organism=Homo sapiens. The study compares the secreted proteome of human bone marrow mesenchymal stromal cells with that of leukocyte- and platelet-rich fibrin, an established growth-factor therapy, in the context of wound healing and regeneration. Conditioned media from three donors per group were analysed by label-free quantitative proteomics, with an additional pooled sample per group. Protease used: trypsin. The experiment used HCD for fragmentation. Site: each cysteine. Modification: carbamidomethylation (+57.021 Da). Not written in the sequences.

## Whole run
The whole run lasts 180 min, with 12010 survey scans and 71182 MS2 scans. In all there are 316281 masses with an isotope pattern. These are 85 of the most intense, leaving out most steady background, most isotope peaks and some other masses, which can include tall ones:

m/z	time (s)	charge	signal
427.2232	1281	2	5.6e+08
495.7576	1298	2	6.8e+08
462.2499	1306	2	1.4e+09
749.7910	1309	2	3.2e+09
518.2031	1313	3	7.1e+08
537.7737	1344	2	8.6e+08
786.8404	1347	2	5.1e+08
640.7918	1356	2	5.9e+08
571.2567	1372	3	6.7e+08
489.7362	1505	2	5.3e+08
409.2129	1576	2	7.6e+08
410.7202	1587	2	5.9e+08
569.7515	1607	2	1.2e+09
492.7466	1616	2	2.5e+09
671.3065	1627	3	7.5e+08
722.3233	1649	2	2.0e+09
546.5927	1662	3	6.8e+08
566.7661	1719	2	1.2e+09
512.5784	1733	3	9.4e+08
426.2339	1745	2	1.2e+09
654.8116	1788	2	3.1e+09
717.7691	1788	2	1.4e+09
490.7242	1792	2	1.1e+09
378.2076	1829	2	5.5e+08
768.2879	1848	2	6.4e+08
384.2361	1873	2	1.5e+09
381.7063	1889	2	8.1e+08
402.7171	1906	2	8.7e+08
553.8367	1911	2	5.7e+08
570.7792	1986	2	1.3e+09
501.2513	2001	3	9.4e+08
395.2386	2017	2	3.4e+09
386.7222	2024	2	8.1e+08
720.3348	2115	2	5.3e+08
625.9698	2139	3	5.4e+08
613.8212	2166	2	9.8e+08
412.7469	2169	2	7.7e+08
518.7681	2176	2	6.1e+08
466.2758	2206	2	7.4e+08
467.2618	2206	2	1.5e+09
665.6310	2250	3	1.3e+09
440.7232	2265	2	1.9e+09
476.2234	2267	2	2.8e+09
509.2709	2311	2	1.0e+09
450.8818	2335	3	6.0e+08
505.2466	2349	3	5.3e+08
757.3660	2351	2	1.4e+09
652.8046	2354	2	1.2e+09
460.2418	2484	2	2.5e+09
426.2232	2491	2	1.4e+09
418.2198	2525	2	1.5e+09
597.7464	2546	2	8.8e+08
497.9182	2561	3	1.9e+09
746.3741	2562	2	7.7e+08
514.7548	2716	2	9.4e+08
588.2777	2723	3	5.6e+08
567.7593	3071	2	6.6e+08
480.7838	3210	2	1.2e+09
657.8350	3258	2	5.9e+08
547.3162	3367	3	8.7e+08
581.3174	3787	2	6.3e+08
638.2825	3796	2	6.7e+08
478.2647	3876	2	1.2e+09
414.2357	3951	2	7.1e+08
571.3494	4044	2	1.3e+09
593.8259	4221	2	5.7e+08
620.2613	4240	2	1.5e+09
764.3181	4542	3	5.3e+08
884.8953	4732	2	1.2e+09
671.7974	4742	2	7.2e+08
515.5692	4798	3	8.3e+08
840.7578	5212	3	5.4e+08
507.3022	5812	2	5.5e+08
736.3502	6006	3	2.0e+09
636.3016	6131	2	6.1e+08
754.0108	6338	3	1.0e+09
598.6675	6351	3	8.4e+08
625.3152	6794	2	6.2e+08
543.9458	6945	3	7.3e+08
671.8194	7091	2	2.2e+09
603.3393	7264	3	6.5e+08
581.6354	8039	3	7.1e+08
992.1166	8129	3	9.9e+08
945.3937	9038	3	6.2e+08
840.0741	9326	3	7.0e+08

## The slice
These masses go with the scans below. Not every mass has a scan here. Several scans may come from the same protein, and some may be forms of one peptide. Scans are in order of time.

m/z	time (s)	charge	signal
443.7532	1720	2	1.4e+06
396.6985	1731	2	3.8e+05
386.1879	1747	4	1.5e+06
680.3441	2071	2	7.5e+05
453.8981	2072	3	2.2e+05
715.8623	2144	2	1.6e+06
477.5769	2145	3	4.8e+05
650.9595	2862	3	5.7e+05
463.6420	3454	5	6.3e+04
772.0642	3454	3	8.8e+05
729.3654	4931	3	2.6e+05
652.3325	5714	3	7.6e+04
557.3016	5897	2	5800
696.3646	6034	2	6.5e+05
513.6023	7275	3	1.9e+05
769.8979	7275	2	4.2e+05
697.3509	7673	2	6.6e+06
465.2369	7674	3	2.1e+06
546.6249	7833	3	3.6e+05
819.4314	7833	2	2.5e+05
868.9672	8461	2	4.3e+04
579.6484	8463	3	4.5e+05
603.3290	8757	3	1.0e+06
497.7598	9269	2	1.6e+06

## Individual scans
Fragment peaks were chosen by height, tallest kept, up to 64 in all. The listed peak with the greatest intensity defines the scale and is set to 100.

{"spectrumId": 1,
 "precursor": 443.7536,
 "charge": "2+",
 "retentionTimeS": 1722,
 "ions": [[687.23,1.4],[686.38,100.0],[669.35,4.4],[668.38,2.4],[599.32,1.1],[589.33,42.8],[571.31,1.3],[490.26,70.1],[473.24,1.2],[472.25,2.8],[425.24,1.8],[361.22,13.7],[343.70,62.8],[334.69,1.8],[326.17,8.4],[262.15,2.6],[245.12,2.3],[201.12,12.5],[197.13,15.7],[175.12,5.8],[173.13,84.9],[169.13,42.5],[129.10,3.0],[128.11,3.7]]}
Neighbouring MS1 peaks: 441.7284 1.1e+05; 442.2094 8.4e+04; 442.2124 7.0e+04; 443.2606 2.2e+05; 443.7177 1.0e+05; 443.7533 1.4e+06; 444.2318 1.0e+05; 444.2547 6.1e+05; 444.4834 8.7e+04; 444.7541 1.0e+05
Annotated peaks:
175.12  y1
262.15  y2
361.22  y3
490.26  y4
589.33  y5
686.38  y6
343.70  y6(2+)
201.12  b2
245.12  y2-17
472.25  y4-18
571.31  y5-18
668.38  y6-18
669.35  y6-17
334.69  y6-18(2+)
173.13  a2
169.13  internal VP-28
197.13  internal VP
326.17  internal PVE
425.24  internal VPVE
Assignment: TVPVEVSR
Probability correct: 99%

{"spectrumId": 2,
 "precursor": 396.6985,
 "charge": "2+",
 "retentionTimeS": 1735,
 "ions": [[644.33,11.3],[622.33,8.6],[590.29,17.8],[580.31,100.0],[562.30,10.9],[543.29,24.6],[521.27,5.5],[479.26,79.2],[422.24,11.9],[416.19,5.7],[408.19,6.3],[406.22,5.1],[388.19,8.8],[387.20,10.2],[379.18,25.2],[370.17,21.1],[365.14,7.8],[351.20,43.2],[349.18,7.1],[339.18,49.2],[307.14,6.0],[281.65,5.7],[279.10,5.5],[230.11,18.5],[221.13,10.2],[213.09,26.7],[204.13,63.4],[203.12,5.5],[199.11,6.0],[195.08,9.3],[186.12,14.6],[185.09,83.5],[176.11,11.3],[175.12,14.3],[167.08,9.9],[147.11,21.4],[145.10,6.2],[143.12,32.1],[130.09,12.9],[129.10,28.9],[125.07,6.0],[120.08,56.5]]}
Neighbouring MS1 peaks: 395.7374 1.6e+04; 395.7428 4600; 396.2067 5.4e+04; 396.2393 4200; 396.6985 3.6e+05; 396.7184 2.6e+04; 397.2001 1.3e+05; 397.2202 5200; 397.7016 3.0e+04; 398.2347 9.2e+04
Annotated peaks:
147.11  y1
204.13  y2
351.20  y3
422.24  y4
479.26  y5
580.31  y6
339.18  y7(2+)
213.09  b2
129.10  y1-18
130.09  y1-17
186.12  y2-18
562.30  y6-18
281.65  y6-18(2+)
195.08  b2-18
185.09  a2
199.11  internal PT
230.11  internal TGA
120.08  imm. F
Assignment: DPTGAFGK
Probability correct: 99%

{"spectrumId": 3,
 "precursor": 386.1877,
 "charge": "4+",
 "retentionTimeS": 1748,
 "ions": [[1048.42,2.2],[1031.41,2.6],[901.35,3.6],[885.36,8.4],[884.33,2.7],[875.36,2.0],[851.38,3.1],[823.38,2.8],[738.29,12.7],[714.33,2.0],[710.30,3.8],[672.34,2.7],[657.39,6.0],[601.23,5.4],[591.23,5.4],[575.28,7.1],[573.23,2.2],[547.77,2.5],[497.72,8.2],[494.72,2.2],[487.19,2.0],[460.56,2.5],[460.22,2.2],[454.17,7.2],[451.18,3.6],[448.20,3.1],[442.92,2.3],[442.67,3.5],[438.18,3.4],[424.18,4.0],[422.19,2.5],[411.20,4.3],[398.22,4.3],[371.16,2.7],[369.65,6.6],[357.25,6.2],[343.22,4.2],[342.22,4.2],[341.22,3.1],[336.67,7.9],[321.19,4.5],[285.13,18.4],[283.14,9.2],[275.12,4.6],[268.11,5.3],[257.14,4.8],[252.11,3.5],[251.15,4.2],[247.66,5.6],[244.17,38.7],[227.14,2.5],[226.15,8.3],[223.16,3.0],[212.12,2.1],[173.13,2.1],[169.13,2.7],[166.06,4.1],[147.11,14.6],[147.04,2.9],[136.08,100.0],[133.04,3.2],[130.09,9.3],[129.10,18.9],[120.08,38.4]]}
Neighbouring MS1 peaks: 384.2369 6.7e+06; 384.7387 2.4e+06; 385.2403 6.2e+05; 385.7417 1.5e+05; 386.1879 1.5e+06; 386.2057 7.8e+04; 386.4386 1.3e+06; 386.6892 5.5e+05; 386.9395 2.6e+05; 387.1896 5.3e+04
Annotated peaks:
147.11  y1
244.17  y2
357.25  y3
247.66  y4(2+)
321.19  y5(2+)
547.77  y9(2+)
411.20  y10(3+)
460.22  y11(3+)
448.20  b3
901.35  b7
451.18  b7(2+)
1048.42  b8
129.10  y1-18
130.09  y1-17
226.15  y2-18
227.14  y2-17
884.33  b7-17
442.67  b7-17(2+)
1031.41  b8-17
283.14  a2
223.16  internal HI-28
251.15  internal HI
252.11  internal HN
257.14  internal FH-28
275.12  internal HH
285.13  internal FH
398.22  internal FHI
422.19  internal FHH
454.17  internal HNSD
487.19  internal SDFH
120.08  imm. F
136.08  imm. Y
460.56  y11(3+) M+1
Assignment: YFHHNSDFHIPK
Probability correct: 99%

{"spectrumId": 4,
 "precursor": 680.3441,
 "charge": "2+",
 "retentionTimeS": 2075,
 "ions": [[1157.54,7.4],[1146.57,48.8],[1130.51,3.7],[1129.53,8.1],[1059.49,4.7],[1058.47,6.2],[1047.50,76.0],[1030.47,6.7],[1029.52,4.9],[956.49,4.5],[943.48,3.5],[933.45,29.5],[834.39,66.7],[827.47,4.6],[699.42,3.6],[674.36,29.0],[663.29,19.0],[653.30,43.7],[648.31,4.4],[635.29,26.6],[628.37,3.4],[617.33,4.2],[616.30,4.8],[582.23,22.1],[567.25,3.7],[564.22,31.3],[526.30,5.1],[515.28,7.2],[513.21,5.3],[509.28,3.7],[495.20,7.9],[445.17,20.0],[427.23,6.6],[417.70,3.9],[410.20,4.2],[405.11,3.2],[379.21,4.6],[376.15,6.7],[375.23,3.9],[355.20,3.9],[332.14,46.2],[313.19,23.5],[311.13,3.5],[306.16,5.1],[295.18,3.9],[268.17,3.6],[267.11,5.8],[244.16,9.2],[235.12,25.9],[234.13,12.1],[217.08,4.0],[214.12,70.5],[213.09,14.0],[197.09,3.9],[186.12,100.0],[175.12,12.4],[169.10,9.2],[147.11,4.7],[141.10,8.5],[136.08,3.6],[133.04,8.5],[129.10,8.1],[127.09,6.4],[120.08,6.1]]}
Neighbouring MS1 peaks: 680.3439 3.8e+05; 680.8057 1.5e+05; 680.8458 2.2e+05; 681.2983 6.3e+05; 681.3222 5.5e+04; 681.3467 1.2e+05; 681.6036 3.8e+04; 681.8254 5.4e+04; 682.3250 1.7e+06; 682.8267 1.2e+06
Annotated peaks:
175.12  y1
375.23  y3
617.33  y5
674.36  y6
834.39  y7
417.70  y7(2+)
933.45  y8
1047.50  y9
1146.57  y10
214.12  b2
313.19  b3
427.23  b4
526.30  b5
1030.47  y9-17
1129.53  y10-17
197.09  b2-17
295.18  b3-18
410.20  b4-17
509.28  b5-17
186.12  a2
133.04  imm. C(cam)
Assignment: NVVNVCGNQSIR
Probability correct: 99%

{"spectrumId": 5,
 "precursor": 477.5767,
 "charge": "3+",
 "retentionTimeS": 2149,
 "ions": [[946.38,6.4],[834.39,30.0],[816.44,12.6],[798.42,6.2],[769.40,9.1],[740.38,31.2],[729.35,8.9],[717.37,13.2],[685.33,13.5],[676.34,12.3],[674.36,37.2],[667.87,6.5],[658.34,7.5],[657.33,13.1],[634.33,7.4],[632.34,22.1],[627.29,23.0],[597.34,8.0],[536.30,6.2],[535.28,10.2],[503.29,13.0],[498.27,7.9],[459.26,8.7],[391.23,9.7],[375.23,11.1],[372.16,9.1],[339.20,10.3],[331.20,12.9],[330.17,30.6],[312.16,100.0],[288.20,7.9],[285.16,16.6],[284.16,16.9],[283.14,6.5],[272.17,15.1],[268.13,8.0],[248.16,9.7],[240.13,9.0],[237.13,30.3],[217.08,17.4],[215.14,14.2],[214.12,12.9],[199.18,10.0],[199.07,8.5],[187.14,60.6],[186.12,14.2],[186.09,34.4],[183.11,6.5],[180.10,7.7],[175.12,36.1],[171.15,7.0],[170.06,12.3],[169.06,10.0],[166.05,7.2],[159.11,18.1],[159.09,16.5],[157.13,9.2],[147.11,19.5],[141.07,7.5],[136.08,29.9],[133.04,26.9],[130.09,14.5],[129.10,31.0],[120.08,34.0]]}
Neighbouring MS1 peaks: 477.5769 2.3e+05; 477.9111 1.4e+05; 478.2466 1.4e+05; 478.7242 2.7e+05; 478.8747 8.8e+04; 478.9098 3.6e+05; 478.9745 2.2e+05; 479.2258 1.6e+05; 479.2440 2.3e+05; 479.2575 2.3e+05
Relative to scan 4, this peptide measures about 71.03 Da heavier. Shared peaks include that scan's y1, y3, y6 and y7. Shifted by that mass: scan 4's b2 to 285.16 (b3 here), b4 to 498.27 (b5 here), b5 to 597.34 (b6 here).
Annotated peaks:
175.12  y1
288.20  y2
375.23  y3
503.29  y4
674.36  y6
834.39  y7
186.09  b2
285.16  b3
498.27  b5
597.34  b6
657.33  y6-17
169.06  b2-17
268.13  b3-17
133.04  imm. C(cam)
Assignment: ANVVNVCGNQSIR
Probability correct: 99%

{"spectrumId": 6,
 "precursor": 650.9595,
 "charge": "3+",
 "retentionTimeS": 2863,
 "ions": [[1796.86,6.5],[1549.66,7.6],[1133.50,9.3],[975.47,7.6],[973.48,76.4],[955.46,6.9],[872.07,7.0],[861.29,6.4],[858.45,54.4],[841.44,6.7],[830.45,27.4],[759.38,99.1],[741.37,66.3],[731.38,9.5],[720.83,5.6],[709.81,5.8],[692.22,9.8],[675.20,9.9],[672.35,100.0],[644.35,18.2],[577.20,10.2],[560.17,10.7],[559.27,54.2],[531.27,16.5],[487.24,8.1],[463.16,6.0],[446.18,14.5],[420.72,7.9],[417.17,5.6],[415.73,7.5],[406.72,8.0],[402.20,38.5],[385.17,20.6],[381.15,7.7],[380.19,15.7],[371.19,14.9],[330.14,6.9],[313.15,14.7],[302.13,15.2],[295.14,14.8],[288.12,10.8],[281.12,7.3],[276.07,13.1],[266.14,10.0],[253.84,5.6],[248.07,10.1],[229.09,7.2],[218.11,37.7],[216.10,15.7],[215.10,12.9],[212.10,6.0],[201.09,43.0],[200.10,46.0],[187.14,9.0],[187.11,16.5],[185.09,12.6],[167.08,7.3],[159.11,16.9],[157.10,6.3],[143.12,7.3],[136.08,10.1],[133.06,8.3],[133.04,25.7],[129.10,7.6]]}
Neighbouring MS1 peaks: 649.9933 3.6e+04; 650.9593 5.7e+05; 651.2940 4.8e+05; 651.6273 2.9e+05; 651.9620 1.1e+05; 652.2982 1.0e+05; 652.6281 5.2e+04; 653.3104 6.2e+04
Annotated peaks:
218.11  y2
402.20  y4
446.18  b3
559.27  b4
672.35  b5
759.38  b6
380.19  b6(2+)
858.45  b7
973.48  b8
487.24  b8(2+)
1133.50  b9
1549.66  b13
200.10  y2-18
201.09  y2-17
288.12  y3-17
385.17  y4-17
741.37  b6-18
371.19  b6-18(2+)
133.04  a1
644.35  a5
731.38  a6
157.10  internal PS-28
159.11  internal SV-28
167.08  internal PS-18
185.09  internal PS
187.11  internal SV
212.10  internal NP
215.10  internal VD
216.10  internal TN
229.09  internal NN
248.07  internal CS
276.07  internal DC
295.14  internal PSQ-18
302.13  internal SVD
313.15  internal PSQ
330.14  internal TNN
417.17  internal STNN
463.16  internal CSTN
Assignment: CREILSVDCSTNNPSQA
Probability correct: 99%

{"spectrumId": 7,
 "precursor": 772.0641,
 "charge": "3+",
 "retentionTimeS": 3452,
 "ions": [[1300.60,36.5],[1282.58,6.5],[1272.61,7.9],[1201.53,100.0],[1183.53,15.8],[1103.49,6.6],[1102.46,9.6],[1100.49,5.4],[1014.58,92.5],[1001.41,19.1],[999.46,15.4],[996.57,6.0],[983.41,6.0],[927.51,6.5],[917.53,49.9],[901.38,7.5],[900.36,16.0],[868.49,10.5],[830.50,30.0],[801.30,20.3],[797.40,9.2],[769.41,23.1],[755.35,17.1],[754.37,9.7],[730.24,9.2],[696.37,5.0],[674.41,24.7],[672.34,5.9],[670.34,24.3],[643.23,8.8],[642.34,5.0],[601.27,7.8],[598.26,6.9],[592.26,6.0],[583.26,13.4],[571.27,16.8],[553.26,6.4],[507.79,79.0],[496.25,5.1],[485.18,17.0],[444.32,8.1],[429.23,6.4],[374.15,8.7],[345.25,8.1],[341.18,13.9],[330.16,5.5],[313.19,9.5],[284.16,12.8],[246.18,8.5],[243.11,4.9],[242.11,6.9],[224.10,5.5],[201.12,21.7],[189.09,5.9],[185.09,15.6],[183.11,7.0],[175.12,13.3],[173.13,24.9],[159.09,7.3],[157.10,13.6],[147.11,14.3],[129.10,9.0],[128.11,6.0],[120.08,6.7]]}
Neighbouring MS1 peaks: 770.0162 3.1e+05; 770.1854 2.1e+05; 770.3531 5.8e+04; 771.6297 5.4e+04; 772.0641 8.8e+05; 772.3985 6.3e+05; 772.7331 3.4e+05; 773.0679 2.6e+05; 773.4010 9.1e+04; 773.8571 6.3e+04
Annotated peaks:
147.11  y1
246.18  y2
345.25  y3
173.13  y3(2+)
444.32  y4
674.41  y6
830.50  y8
917.53  y9
1014.58  y10
507.79  y10(2+)
201.12  b2
696.37  b7
1201.53  b12
601.27  b12(2+)
1300.60  b13
129.10  y1-18
996.57  y10-18
183.11  b2-18
284.16  b3-18
592.26  b12-18(2+)
1282.58  b13-18
1272.61  a13
157.10  internal GV
185.09  internal PS
189.09  internal TS
224.10  internal PSG-18
242.11  internal PSG
330.16  internal VTE
341.18  internal VPSG
429.23  internal VTEV
571.27  internal PSGVTE
Assignment: VTTVASHTSDSDVPSGVTEVVVK
Probability correct: 99%

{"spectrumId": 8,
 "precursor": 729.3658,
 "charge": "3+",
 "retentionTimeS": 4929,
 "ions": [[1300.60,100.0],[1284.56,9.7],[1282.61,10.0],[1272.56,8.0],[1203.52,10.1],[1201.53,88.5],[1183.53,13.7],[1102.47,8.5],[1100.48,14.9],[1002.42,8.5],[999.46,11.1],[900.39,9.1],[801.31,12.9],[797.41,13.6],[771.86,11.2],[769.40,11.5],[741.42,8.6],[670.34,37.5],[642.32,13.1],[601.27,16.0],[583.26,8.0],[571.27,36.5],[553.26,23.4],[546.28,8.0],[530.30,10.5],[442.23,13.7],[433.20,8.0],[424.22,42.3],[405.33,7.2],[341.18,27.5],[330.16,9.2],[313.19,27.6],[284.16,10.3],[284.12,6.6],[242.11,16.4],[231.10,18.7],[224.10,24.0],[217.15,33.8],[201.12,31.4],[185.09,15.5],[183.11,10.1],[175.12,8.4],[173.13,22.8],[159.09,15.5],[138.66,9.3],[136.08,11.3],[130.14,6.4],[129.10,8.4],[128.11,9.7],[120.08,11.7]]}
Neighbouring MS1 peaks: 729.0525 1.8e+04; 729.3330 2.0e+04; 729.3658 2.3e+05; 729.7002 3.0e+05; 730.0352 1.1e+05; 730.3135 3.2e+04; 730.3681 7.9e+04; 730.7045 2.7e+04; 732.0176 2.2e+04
Against scan 7, this peptide measures about 128.09 Da lighter. Recurring here: scan 7's b2, b12, b12(2+) and b13. Shifted by that mass: that scan's y3 to 217.15 (y2 here).
Annotated peaks:
217.15  y2
201.12  b2
797.41  b8
999.46  b10
1201.53  b12
601.27  b12(2+)
1300.60  b13
183.11  b2-18
284.16  b3-18
1183.53  b12-18
1282.61  b13-18
173.13  a2
224.10  internal PSG-18
242.11  internal PSG
330.16  internal VTE
341.18  internal VPSG
442.23  internal PSGVT
571.27  internal PSGVTE
Assignment: VTTVASHTSDSDVPSGVTEVVV
Probability correct: 90%

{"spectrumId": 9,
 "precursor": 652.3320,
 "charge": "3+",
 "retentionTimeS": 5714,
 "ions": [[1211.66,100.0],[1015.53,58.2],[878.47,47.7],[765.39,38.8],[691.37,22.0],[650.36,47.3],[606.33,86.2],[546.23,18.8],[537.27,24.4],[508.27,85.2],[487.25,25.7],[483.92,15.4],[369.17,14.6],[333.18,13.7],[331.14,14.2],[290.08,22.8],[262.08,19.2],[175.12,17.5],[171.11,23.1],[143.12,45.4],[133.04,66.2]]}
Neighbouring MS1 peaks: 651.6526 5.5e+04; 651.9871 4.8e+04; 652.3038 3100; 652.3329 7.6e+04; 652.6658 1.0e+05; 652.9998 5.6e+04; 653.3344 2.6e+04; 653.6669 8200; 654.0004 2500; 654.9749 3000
Annotated peaks:
175.12  y1
650.36  y5
765.39  y6
878.47  y7
1015.53  y8
508.27  y8(2+)
1211.66  y10
606.33  y10(2+)
691.37  y12(2+)
171.11  b2
331.14  b3
143.12  a2
262.08  internal CE-28
290.08  internal CE
133.04  imm. C(cam)
Assignment: VACENGLPVHLDQSIFR
Probability correct: 99%

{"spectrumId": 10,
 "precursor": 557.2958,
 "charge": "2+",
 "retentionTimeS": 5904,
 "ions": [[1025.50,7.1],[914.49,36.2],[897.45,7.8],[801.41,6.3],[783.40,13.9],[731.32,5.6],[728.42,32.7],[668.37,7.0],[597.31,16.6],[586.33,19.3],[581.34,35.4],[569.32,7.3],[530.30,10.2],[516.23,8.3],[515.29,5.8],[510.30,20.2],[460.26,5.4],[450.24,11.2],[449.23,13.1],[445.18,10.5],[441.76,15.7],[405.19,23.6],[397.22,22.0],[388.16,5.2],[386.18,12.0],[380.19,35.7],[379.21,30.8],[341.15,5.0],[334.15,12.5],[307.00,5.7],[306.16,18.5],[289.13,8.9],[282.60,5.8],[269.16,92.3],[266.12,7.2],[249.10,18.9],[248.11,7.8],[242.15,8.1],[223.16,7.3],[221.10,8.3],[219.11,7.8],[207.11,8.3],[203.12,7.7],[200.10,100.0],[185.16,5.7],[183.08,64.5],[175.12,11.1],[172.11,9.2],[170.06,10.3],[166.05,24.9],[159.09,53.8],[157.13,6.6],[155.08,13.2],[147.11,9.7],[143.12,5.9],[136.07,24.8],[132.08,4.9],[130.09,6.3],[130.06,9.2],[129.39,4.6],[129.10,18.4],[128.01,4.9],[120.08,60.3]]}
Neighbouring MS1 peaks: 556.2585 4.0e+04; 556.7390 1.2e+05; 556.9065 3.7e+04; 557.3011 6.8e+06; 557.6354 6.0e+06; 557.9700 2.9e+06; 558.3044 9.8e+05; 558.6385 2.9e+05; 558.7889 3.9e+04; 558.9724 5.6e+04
Annotated peaks:
269.16  y2
397.22  y3
510.30  y4
581.34  y5
914.49  y7
200.10  b2
386.18  b3
379.21  y3-18
380.19  y3-17
449.23  y7-17(2+)
183.08  b2-17
516.23  b4-17
172.11  a2
219.11  internal FA
242.15  internal IQ
266.12  internal QH
306.16  internal WF-28
334.15  internal WF
405.19  internal WFA
450.24  internal AIQH
460.26  internal FAIQ
120.08  imm. F
159.09  imm. W
Assignment: AQWFAIQHI
Probability correct: 99%

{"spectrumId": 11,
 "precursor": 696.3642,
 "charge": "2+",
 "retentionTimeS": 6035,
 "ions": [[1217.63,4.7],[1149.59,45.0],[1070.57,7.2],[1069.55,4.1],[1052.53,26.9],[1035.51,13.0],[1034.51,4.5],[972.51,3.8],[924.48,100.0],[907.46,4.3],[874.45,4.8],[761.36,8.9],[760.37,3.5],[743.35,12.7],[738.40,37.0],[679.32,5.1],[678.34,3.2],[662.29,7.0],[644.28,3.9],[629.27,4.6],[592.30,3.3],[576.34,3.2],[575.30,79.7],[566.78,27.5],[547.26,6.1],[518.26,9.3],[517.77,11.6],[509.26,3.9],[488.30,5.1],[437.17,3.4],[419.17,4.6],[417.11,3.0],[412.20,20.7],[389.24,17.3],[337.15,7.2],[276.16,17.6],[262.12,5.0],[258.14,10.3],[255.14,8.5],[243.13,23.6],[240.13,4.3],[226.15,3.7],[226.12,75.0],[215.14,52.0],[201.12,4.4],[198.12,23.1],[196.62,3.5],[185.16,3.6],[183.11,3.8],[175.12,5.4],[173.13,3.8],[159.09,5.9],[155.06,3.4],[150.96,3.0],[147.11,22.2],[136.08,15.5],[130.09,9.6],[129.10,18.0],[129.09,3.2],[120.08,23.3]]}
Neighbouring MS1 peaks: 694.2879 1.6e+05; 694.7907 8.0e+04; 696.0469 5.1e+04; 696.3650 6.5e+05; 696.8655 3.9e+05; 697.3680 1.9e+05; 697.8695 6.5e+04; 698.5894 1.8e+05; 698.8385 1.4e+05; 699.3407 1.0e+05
Annotated peaks:
147.11  y1
276.16  y2
389.24  y3
488.30  y4
738.40  y6
924.48  y7
1052.53  y8
1149.59  y9
575.30  y9(2+)
243.13  b2
129.10  y1-18
130.09  y1-17
258.14  y2-18
1035.51  y8-17
517.77  y8-18(2+)
518.26  y8-17(2+)
566.78  y9-17(2+)
215.14  a2
198.12  internal PQ-28
226.12  internal PQ
412.20  internal PQW
662.29  internal PQWYS
761.36  internal PQWYSV
136.08  imm. Y
159.09  imm. W
Assignment: LEPQWYSVLEK
Probability correct: 99%

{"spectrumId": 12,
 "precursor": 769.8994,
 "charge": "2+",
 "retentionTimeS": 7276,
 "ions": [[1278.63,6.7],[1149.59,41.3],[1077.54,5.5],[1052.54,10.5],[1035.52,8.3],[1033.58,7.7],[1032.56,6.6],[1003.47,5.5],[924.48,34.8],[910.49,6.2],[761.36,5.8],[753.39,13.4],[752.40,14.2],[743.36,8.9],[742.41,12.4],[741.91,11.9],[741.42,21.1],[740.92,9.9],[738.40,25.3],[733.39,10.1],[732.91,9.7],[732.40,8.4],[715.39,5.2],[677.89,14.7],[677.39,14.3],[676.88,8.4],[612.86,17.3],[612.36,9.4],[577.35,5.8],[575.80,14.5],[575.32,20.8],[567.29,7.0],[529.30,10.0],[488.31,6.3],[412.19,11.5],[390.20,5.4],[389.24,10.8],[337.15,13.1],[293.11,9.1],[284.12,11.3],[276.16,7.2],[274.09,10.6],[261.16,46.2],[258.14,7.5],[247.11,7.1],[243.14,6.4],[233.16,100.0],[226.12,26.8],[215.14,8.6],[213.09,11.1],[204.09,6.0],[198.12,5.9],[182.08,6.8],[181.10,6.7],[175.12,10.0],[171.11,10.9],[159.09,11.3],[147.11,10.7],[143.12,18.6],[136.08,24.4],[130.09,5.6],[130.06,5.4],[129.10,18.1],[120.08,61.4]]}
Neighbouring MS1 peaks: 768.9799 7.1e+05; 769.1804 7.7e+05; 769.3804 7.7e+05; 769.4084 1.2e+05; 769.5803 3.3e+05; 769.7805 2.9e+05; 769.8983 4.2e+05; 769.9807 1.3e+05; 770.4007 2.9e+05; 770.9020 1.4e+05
Compared with scan 11, this peptide measures about 147.07 Da heavier. Shared peaks include that scan's y1, y2, y3, y4, y6, y7, y8 and y9. Shifted by that mass: scan 11's b2 to 390.20 (b3 here).
Annotated peaks:
147.11  y1
276.16  y2
389.24  y3
488.31  y4
738.40  y6
924.48  y7
1052.54  y8
1149.59  y9
1278.63  y10
261.16  b2
390.20  b3
129.10  y1-18
130.09  y1-17
258.14  y2-18
1035.52  y8-17
233.16  a2
198.12  internal PQ-28
215.14  internal LE-28
226.12  internal PQ
243.14  internal LE
761.36  internal PQWYSV
120.08  imm. F
136.08  imm. Y
159.09  imm. W
Assignment: FLEPQWYSVLEK
Probability correct: 99%

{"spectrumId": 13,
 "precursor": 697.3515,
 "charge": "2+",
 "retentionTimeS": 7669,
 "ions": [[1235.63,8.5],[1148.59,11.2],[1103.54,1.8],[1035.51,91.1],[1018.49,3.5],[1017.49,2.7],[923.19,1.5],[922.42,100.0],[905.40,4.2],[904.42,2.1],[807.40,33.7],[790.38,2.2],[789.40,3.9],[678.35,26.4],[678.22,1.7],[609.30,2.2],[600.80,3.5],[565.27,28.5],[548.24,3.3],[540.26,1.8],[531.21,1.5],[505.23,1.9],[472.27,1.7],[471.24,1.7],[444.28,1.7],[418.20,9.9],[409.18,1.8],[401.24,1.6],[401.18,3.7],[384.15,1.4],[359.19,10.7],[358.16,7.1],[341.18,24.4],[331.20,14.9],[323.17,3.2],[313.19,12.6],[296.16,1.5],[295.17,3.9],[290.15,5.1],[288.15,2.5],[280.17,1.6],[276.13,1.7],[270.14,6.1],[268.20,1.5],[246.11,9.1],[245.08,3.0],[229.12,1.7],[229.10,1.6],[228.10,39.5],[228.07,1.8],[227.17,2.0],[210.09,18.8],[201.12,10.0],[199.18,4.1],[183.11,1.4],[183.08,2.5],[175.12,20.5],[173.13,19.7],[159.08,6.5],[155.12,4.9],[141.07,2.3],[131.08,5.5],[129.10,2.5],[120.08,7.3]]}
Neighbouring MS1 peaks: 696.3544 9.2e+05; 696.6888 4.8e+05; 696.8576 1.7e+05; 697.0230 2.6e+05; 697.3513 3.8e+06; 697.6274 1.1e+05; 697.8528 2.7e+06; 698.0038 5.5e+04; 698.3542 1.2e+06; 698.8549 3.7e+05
Annotated peaks:
175.12  y1
290.15  y2
418.20  y3
565.27  y4
678.35  y5
807.40  y6
922.42  y7
1035.51  y8
1148.59  y9
1235.63  y10
159.08  b2
246.11  b3
359.19  b4
401.18  y3-17
548.24  y4-17
904.42  y7-18
905.40  y7-17
1017.49  y8-18
1018.49  y8-17
141.07  b2-18
228.10  b3-18
341.18  b4-18
131.08  a2
331.20  a4
173.13  internal SI-28
183.11  internal SI-18
199.18  internal II-28
201.12  internal SI
227.17  internal II
245.08  internal DE
270.14  internal SSI-18
276.13  internal FQ
288.15  internal SSI
358.16  internal IDE
401.24  internal SSII
471.24  internal IIDE
505.23  internal DELF
120.08  imm. F
Assignment: ASSIIDELFQDR
Probability correct: 99%

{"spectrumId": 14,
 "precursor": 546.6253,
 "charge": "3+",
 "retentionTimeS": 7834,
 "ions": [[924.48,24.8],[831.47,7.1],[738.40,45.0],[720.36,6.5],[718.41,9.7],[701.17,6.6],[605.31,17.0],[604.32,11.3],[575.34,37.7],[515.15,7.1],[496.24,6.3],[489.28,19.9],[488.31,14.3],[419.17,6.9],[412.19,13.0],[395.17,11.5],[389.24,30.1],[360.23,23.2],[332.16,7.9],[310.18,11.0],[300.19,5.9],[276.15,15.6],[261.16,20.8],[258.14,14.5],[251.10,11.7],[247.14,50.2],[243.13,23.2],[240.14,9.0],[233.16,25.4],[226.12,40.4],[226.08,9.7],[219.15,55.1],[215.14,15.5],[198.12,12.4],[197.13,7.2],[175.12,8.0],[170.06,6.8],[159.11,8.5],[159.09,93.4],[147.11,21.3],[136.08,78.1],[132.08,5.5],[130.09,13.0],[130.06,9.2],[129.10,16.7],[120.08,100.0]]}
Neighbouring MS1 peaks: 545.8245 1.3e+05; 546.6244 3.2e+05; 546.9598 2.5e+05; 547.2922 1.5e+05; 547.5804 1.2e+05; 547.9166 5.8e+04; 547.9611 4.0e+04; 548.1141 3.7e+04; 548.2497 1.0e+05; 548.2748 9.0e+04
Compared with scan 12, the neutral mass is about 99.07 Da heavier. Recurring here: scan 12's y1, y2, y3, y4, y6 and y7. Shifted by that mass: scan 12's b2 to 360.23 (b3 here), b3 to 489.28 (b4 here).
Annotated peaks:
147.11  y1
276.15  y2
389.24  y3
488.31  y4
575.34  y5
738.40  y6
924.48  y7
247.14  b2
360.23  b3
489.28  b4
129.10  y1-18
130.09  y1-17
258.14  y2-18
219.15  a2
198.12  internal PQ-28
215.14  internal LE-28
226.12  internal PQ
233.16  internal FL-28
243.13  internal LE
251.10  internal YS
261.16  internal FL
300.19  internal SVL
412.19  internal PQW
120.08  imm. F
136.08  imm. Y
159.09  imm. W
Assignment: VFLEPQWYSVLEK
Probability correct: 99%

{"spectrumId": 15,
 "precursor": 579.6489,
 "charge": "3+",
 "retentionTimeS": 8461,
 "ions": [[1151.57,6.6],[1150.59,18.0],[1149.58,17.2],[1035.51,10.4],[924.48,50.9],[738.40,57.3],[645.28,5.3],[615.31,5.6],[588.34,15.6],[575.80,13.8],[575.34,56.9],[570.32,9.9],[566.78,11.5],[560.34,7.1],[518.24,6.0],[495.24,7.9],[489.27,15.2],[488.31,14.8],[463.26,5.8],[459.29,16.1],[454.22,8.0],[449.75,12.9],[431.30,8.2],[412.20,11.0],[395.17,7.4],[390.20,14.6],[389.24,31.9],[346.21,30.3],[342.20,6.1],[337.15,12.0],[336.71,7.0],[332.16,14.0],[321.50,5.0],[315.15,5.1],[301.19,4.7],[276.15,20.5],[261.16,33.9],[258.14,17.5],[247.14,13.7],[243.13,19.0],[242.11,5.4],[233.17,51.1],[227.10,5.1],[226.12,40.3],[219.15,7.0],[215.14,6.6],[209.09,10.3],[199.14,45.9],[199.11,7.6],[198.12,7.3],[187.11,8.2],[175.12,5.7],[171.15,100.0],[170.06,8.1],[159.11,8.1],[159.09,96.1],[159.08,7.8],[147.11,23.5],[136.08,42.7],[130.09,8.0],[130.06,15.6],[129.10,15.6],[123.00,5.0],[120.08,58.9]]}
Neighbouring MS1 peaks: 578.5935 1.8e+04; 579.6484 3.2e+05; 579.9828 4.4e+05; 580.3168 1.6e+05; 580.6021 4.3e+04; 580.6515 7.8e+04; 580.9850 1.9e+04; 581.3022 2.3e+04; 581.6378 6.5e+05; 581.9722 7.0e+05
Compared with scan 14, the neutral mass is about 99.07 Da heavier. Shared peaks include that scan's y1, y2, y3, y4, y5, y6 and y7. Moved by the same mass: that scan's b2 to 346.21 (b3 here), b3 to 459.29 (b4 here), b4 to 588.34 (b5 here).
Annotated peaks:
147.11  y1
276.15  y2
389.24  y3
488.31  y4
575.34  y5
738.40  y6
924.48  y7
1149.58  y9
199.14  b2
346.21  b3
459.29  b4
588.34  b5
129.10  y1-18
130.09  y1-17
258.14  y2-18
1035.51  y8-17
566.78  y9-17(2+)
171.15  a2
431.30  a4
560.34  a5
187.11  internal SV
198.12  internal PQ-28
199.11  internal EP-28
209.09  internal EP-18
215.14  internal LE-28
219.15  internal VF-28
226.12  internal PQ
227.10  internal EP
233.17  internal FL-28
243.13  internal LE
247.14  internal VF
261.16  internal FL
342.20  internal VLE
390.20  internal FLE
412.20  internal PQW
463.26  internal YSVL
489.27  internal VFLE
120.08  imm. F
136.08  imm. Y
159.09  imm. W
1150.59  y9 M+1
Assignment: VVFLEPQWYSVLEK
Probability correct: 99%

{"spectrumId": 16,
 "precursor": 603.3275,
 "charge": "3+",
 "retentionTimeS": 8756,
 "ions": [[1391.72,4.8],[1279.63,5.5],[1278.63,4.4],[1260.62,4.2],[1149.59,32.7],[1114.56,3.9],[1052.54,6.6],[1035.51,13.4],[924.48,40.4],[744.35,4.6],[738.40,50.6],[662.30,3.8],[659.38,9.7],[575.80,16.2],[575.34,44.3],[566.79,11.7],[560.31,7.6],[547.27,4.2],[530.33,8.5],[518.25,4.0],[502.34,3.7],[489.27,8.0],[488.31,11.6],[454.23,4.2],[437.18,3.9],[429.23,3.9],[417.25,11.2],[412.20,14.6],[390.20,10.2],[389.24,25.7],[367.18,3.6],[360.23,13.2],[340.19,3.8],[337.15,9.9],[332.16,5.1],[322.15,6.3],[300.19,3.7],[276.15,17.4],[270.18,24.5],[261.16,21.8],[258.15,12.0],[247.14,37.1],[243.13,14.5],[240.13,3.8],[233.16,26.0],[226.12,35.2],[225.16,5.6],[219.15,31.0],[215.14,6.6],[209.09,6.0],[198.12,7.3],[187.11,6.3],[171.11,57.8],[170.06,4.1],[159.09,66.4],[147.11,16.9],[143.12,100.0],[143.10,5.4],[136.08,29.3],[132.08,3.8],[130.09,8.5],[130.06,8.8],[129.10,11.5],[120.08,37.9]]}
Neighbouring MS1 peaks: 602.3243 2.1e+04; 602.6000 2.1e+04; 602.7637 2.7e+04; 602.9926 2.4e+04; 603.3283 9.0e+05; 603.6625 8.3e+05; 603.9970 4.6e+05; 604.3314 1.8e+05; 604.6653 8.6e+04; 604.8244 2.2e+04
Compared with scan 15, this peptide measures about 71.04 Da heavier. The peaks in common include that scan's y1, y2, y3, y4, y5, y6, y7 and y9. Shifted by that mass: that scan's b2 to 270.18 (b3 here), b3 to 417.25 (b4 here), b4 to 530.33 (b5 here), b5 to 659.38 (b6 here).
Annotated peaks:
147.11  y1
276.15  y2
389.24  y3
488.31  y4
575.34  y5
738.40  y6
924.48  y7
1052.54  y8
1149.59  y9
1278.63  y10
1391.72  y11
171.11  b2
270.18  b3
417.25  b4
530.33  b5
659.38  b6
129.10  y1-18
130.09  y1-17
258.15  y2-18
454.23  y7-17(2+)
1035.51  y8-17
566.79  y9-17(2+)
1260.62  y10-18
143.12  a2
502.34  a5
187.11  internal SV
198.12  internal PQ-28
215.14  internal LE-28
219.15  internal VF-28
226.12  internal PQ
233.16  internal FL-28
243.13  internal LE
247.14  internal VF
261.16  internal FL
300.19  internal SVL
340.19  internal LEP
360.23  internal VFL
412.20  internal PQW
437.18  internal WYS
489.27  internal VFLE
120.08  imm. F
136.08  imm. Y
159.09  imm. W
1279.63  y10 M+1
Assignment: AVVFLEPQWYSVLEK
Probability correct: 99%

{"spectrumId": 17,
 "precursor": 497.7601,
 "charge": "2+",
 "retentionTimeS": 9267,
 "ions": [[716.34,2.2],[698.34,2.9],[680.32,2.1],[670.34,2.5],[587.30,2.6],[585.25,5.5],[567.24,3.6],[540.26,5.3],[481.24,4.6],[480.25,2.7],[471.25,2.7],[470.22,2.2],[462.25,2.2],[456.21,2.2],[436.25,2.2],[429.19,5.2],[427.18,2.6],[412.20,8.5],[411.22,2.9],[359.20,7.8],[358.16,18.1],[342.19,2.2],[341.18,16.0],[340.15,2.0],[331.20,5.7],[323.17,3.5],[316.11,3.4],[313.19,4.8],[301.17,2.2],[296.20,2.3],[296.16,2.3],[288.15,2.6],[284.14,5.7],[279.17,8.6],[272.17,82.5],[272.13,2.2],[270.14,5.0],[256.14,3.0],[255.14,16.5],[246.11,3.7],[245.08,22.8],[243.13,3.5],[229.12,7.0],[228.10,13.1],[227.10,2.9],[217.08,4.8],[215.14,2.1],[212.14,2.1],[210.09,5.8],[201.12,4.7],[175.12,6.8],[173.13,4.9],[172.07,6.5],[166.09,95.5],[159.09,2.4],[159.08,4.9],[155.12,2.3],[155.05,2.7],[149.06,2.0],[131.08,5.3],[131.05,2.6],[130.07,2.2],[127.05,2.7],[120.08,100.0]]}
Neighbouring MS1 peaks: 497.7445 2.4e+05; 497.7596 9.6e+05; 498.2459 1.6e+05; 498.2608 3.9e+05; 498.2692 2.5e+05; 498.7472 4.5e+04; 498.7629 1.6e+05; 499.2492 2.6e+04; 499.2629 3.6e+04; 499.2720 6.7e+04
Against scan 13, the neutral mass is about 399.18 Da lighter. The peaks in common include that scan's b2, b3 and b4. Shifted by that mass: scan 13's y4 to 166.09 (y1 here), y5 to 279.17 (y2 here).
Annotated peaks:
166.09  y1
279.17  y2
159.08  b2
246.11  b3
359.20  b4
587.30  b6
716.34  b7
228.10  b3-18
341.18  b4-18
698.34  b7-18
131.08  a2
331.20  a4
173.13  internal SI-28
201.12  internal SI
215.14  internal EL-28
217.08  internal DE-28
243.13  internal EL
245.08  internal DE
270.14  internal SSI-18
288.15  internal SSI
340.15  internal IDE-18
358.16  internal IDE
471.25  internal IIDE
120.08  imm. F
Assignment: ASSIIDELF
Probability correct: 99%

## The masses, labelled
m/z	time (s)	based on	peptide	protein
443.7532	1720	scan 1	TVPVEVSR	CLU
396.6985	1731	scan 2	DPTGAFGK	PRDX5
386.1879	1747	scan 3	YFHHNSDFHIPK	FCGR3B
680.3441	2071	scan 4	NVVNVCGNQSIR	RNASE3
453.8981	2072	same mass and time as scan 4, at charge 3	NVVNVCGNQSIR	RNASE3
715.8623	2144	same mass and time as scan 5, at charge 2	ANVVNVCGNQSIR	RNASE3
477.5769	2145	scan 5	ANVVNVCGNQSIR	RNASE3
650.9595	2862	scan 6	CREILSVDCSTNNPSQA	CLU
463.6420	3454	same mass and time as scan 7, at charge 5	VTTVASHTSDSDVPSGVTEVVVK	CLU
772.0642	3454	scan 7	VTTVASHTSDSDVPSGVTEVVVK	CLU
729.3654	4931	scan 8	VTTVASHTSDSDVPSGVTEVVV	CLU
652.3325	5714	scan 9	VACENGLPVHLDQSIFR	ANG
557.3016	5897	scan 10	AQWFAIQHI	RNASE3
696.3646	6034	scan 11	LEPQWYSVLEK	FCGR3B
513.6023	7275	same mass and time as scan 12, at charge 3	FLEPQWYSVLEK	FCGR3B
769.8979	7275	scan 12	FLEPQWYSVLEK	FCGR3B
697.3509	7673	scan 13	ASSIIDELFQDR	CLU
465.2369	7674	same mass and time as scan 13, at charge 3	ASSIIDELFQDR	CLU
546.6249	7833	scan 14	VFLEPQWYSVLEK	FCGR3B
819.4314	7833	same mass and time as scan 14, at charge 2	VFLEPQWYSVLEK	FCGR3B
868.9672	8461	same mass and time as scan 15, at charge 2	VVFLEPQWYSVLEK	FCGR3B
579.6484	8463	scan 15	VVFLEPQWYSVLEK	FCGR3B
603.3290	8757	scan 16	AVVFLEPQWYSVLEK	FCGR3B
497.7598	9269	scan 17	ASSIIDELF	CLU

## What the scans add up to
- Scans 1, 6, 7, 8, 13 and 17: 6 peptides of Clusterin (CLU, P10909). These scans cover residues 183-194, 305-321, 386-408 and 418-425 of its 449 residues.
- Scans 3, 11, 12, 14, 15 and 16: 6 peptides of Low affinity immunoglobulin gamma Fc region receptor III-B (FCGR3B, O75015). These scans cover residues 26-40 and 150-161 of its 233 residues.
- Scans 4, 5 and 10: 3 peptides of Eosinophil cationic protein (RNASE3, P12724). These scans cover residues 35-43 and 76-88 of its 160 residues.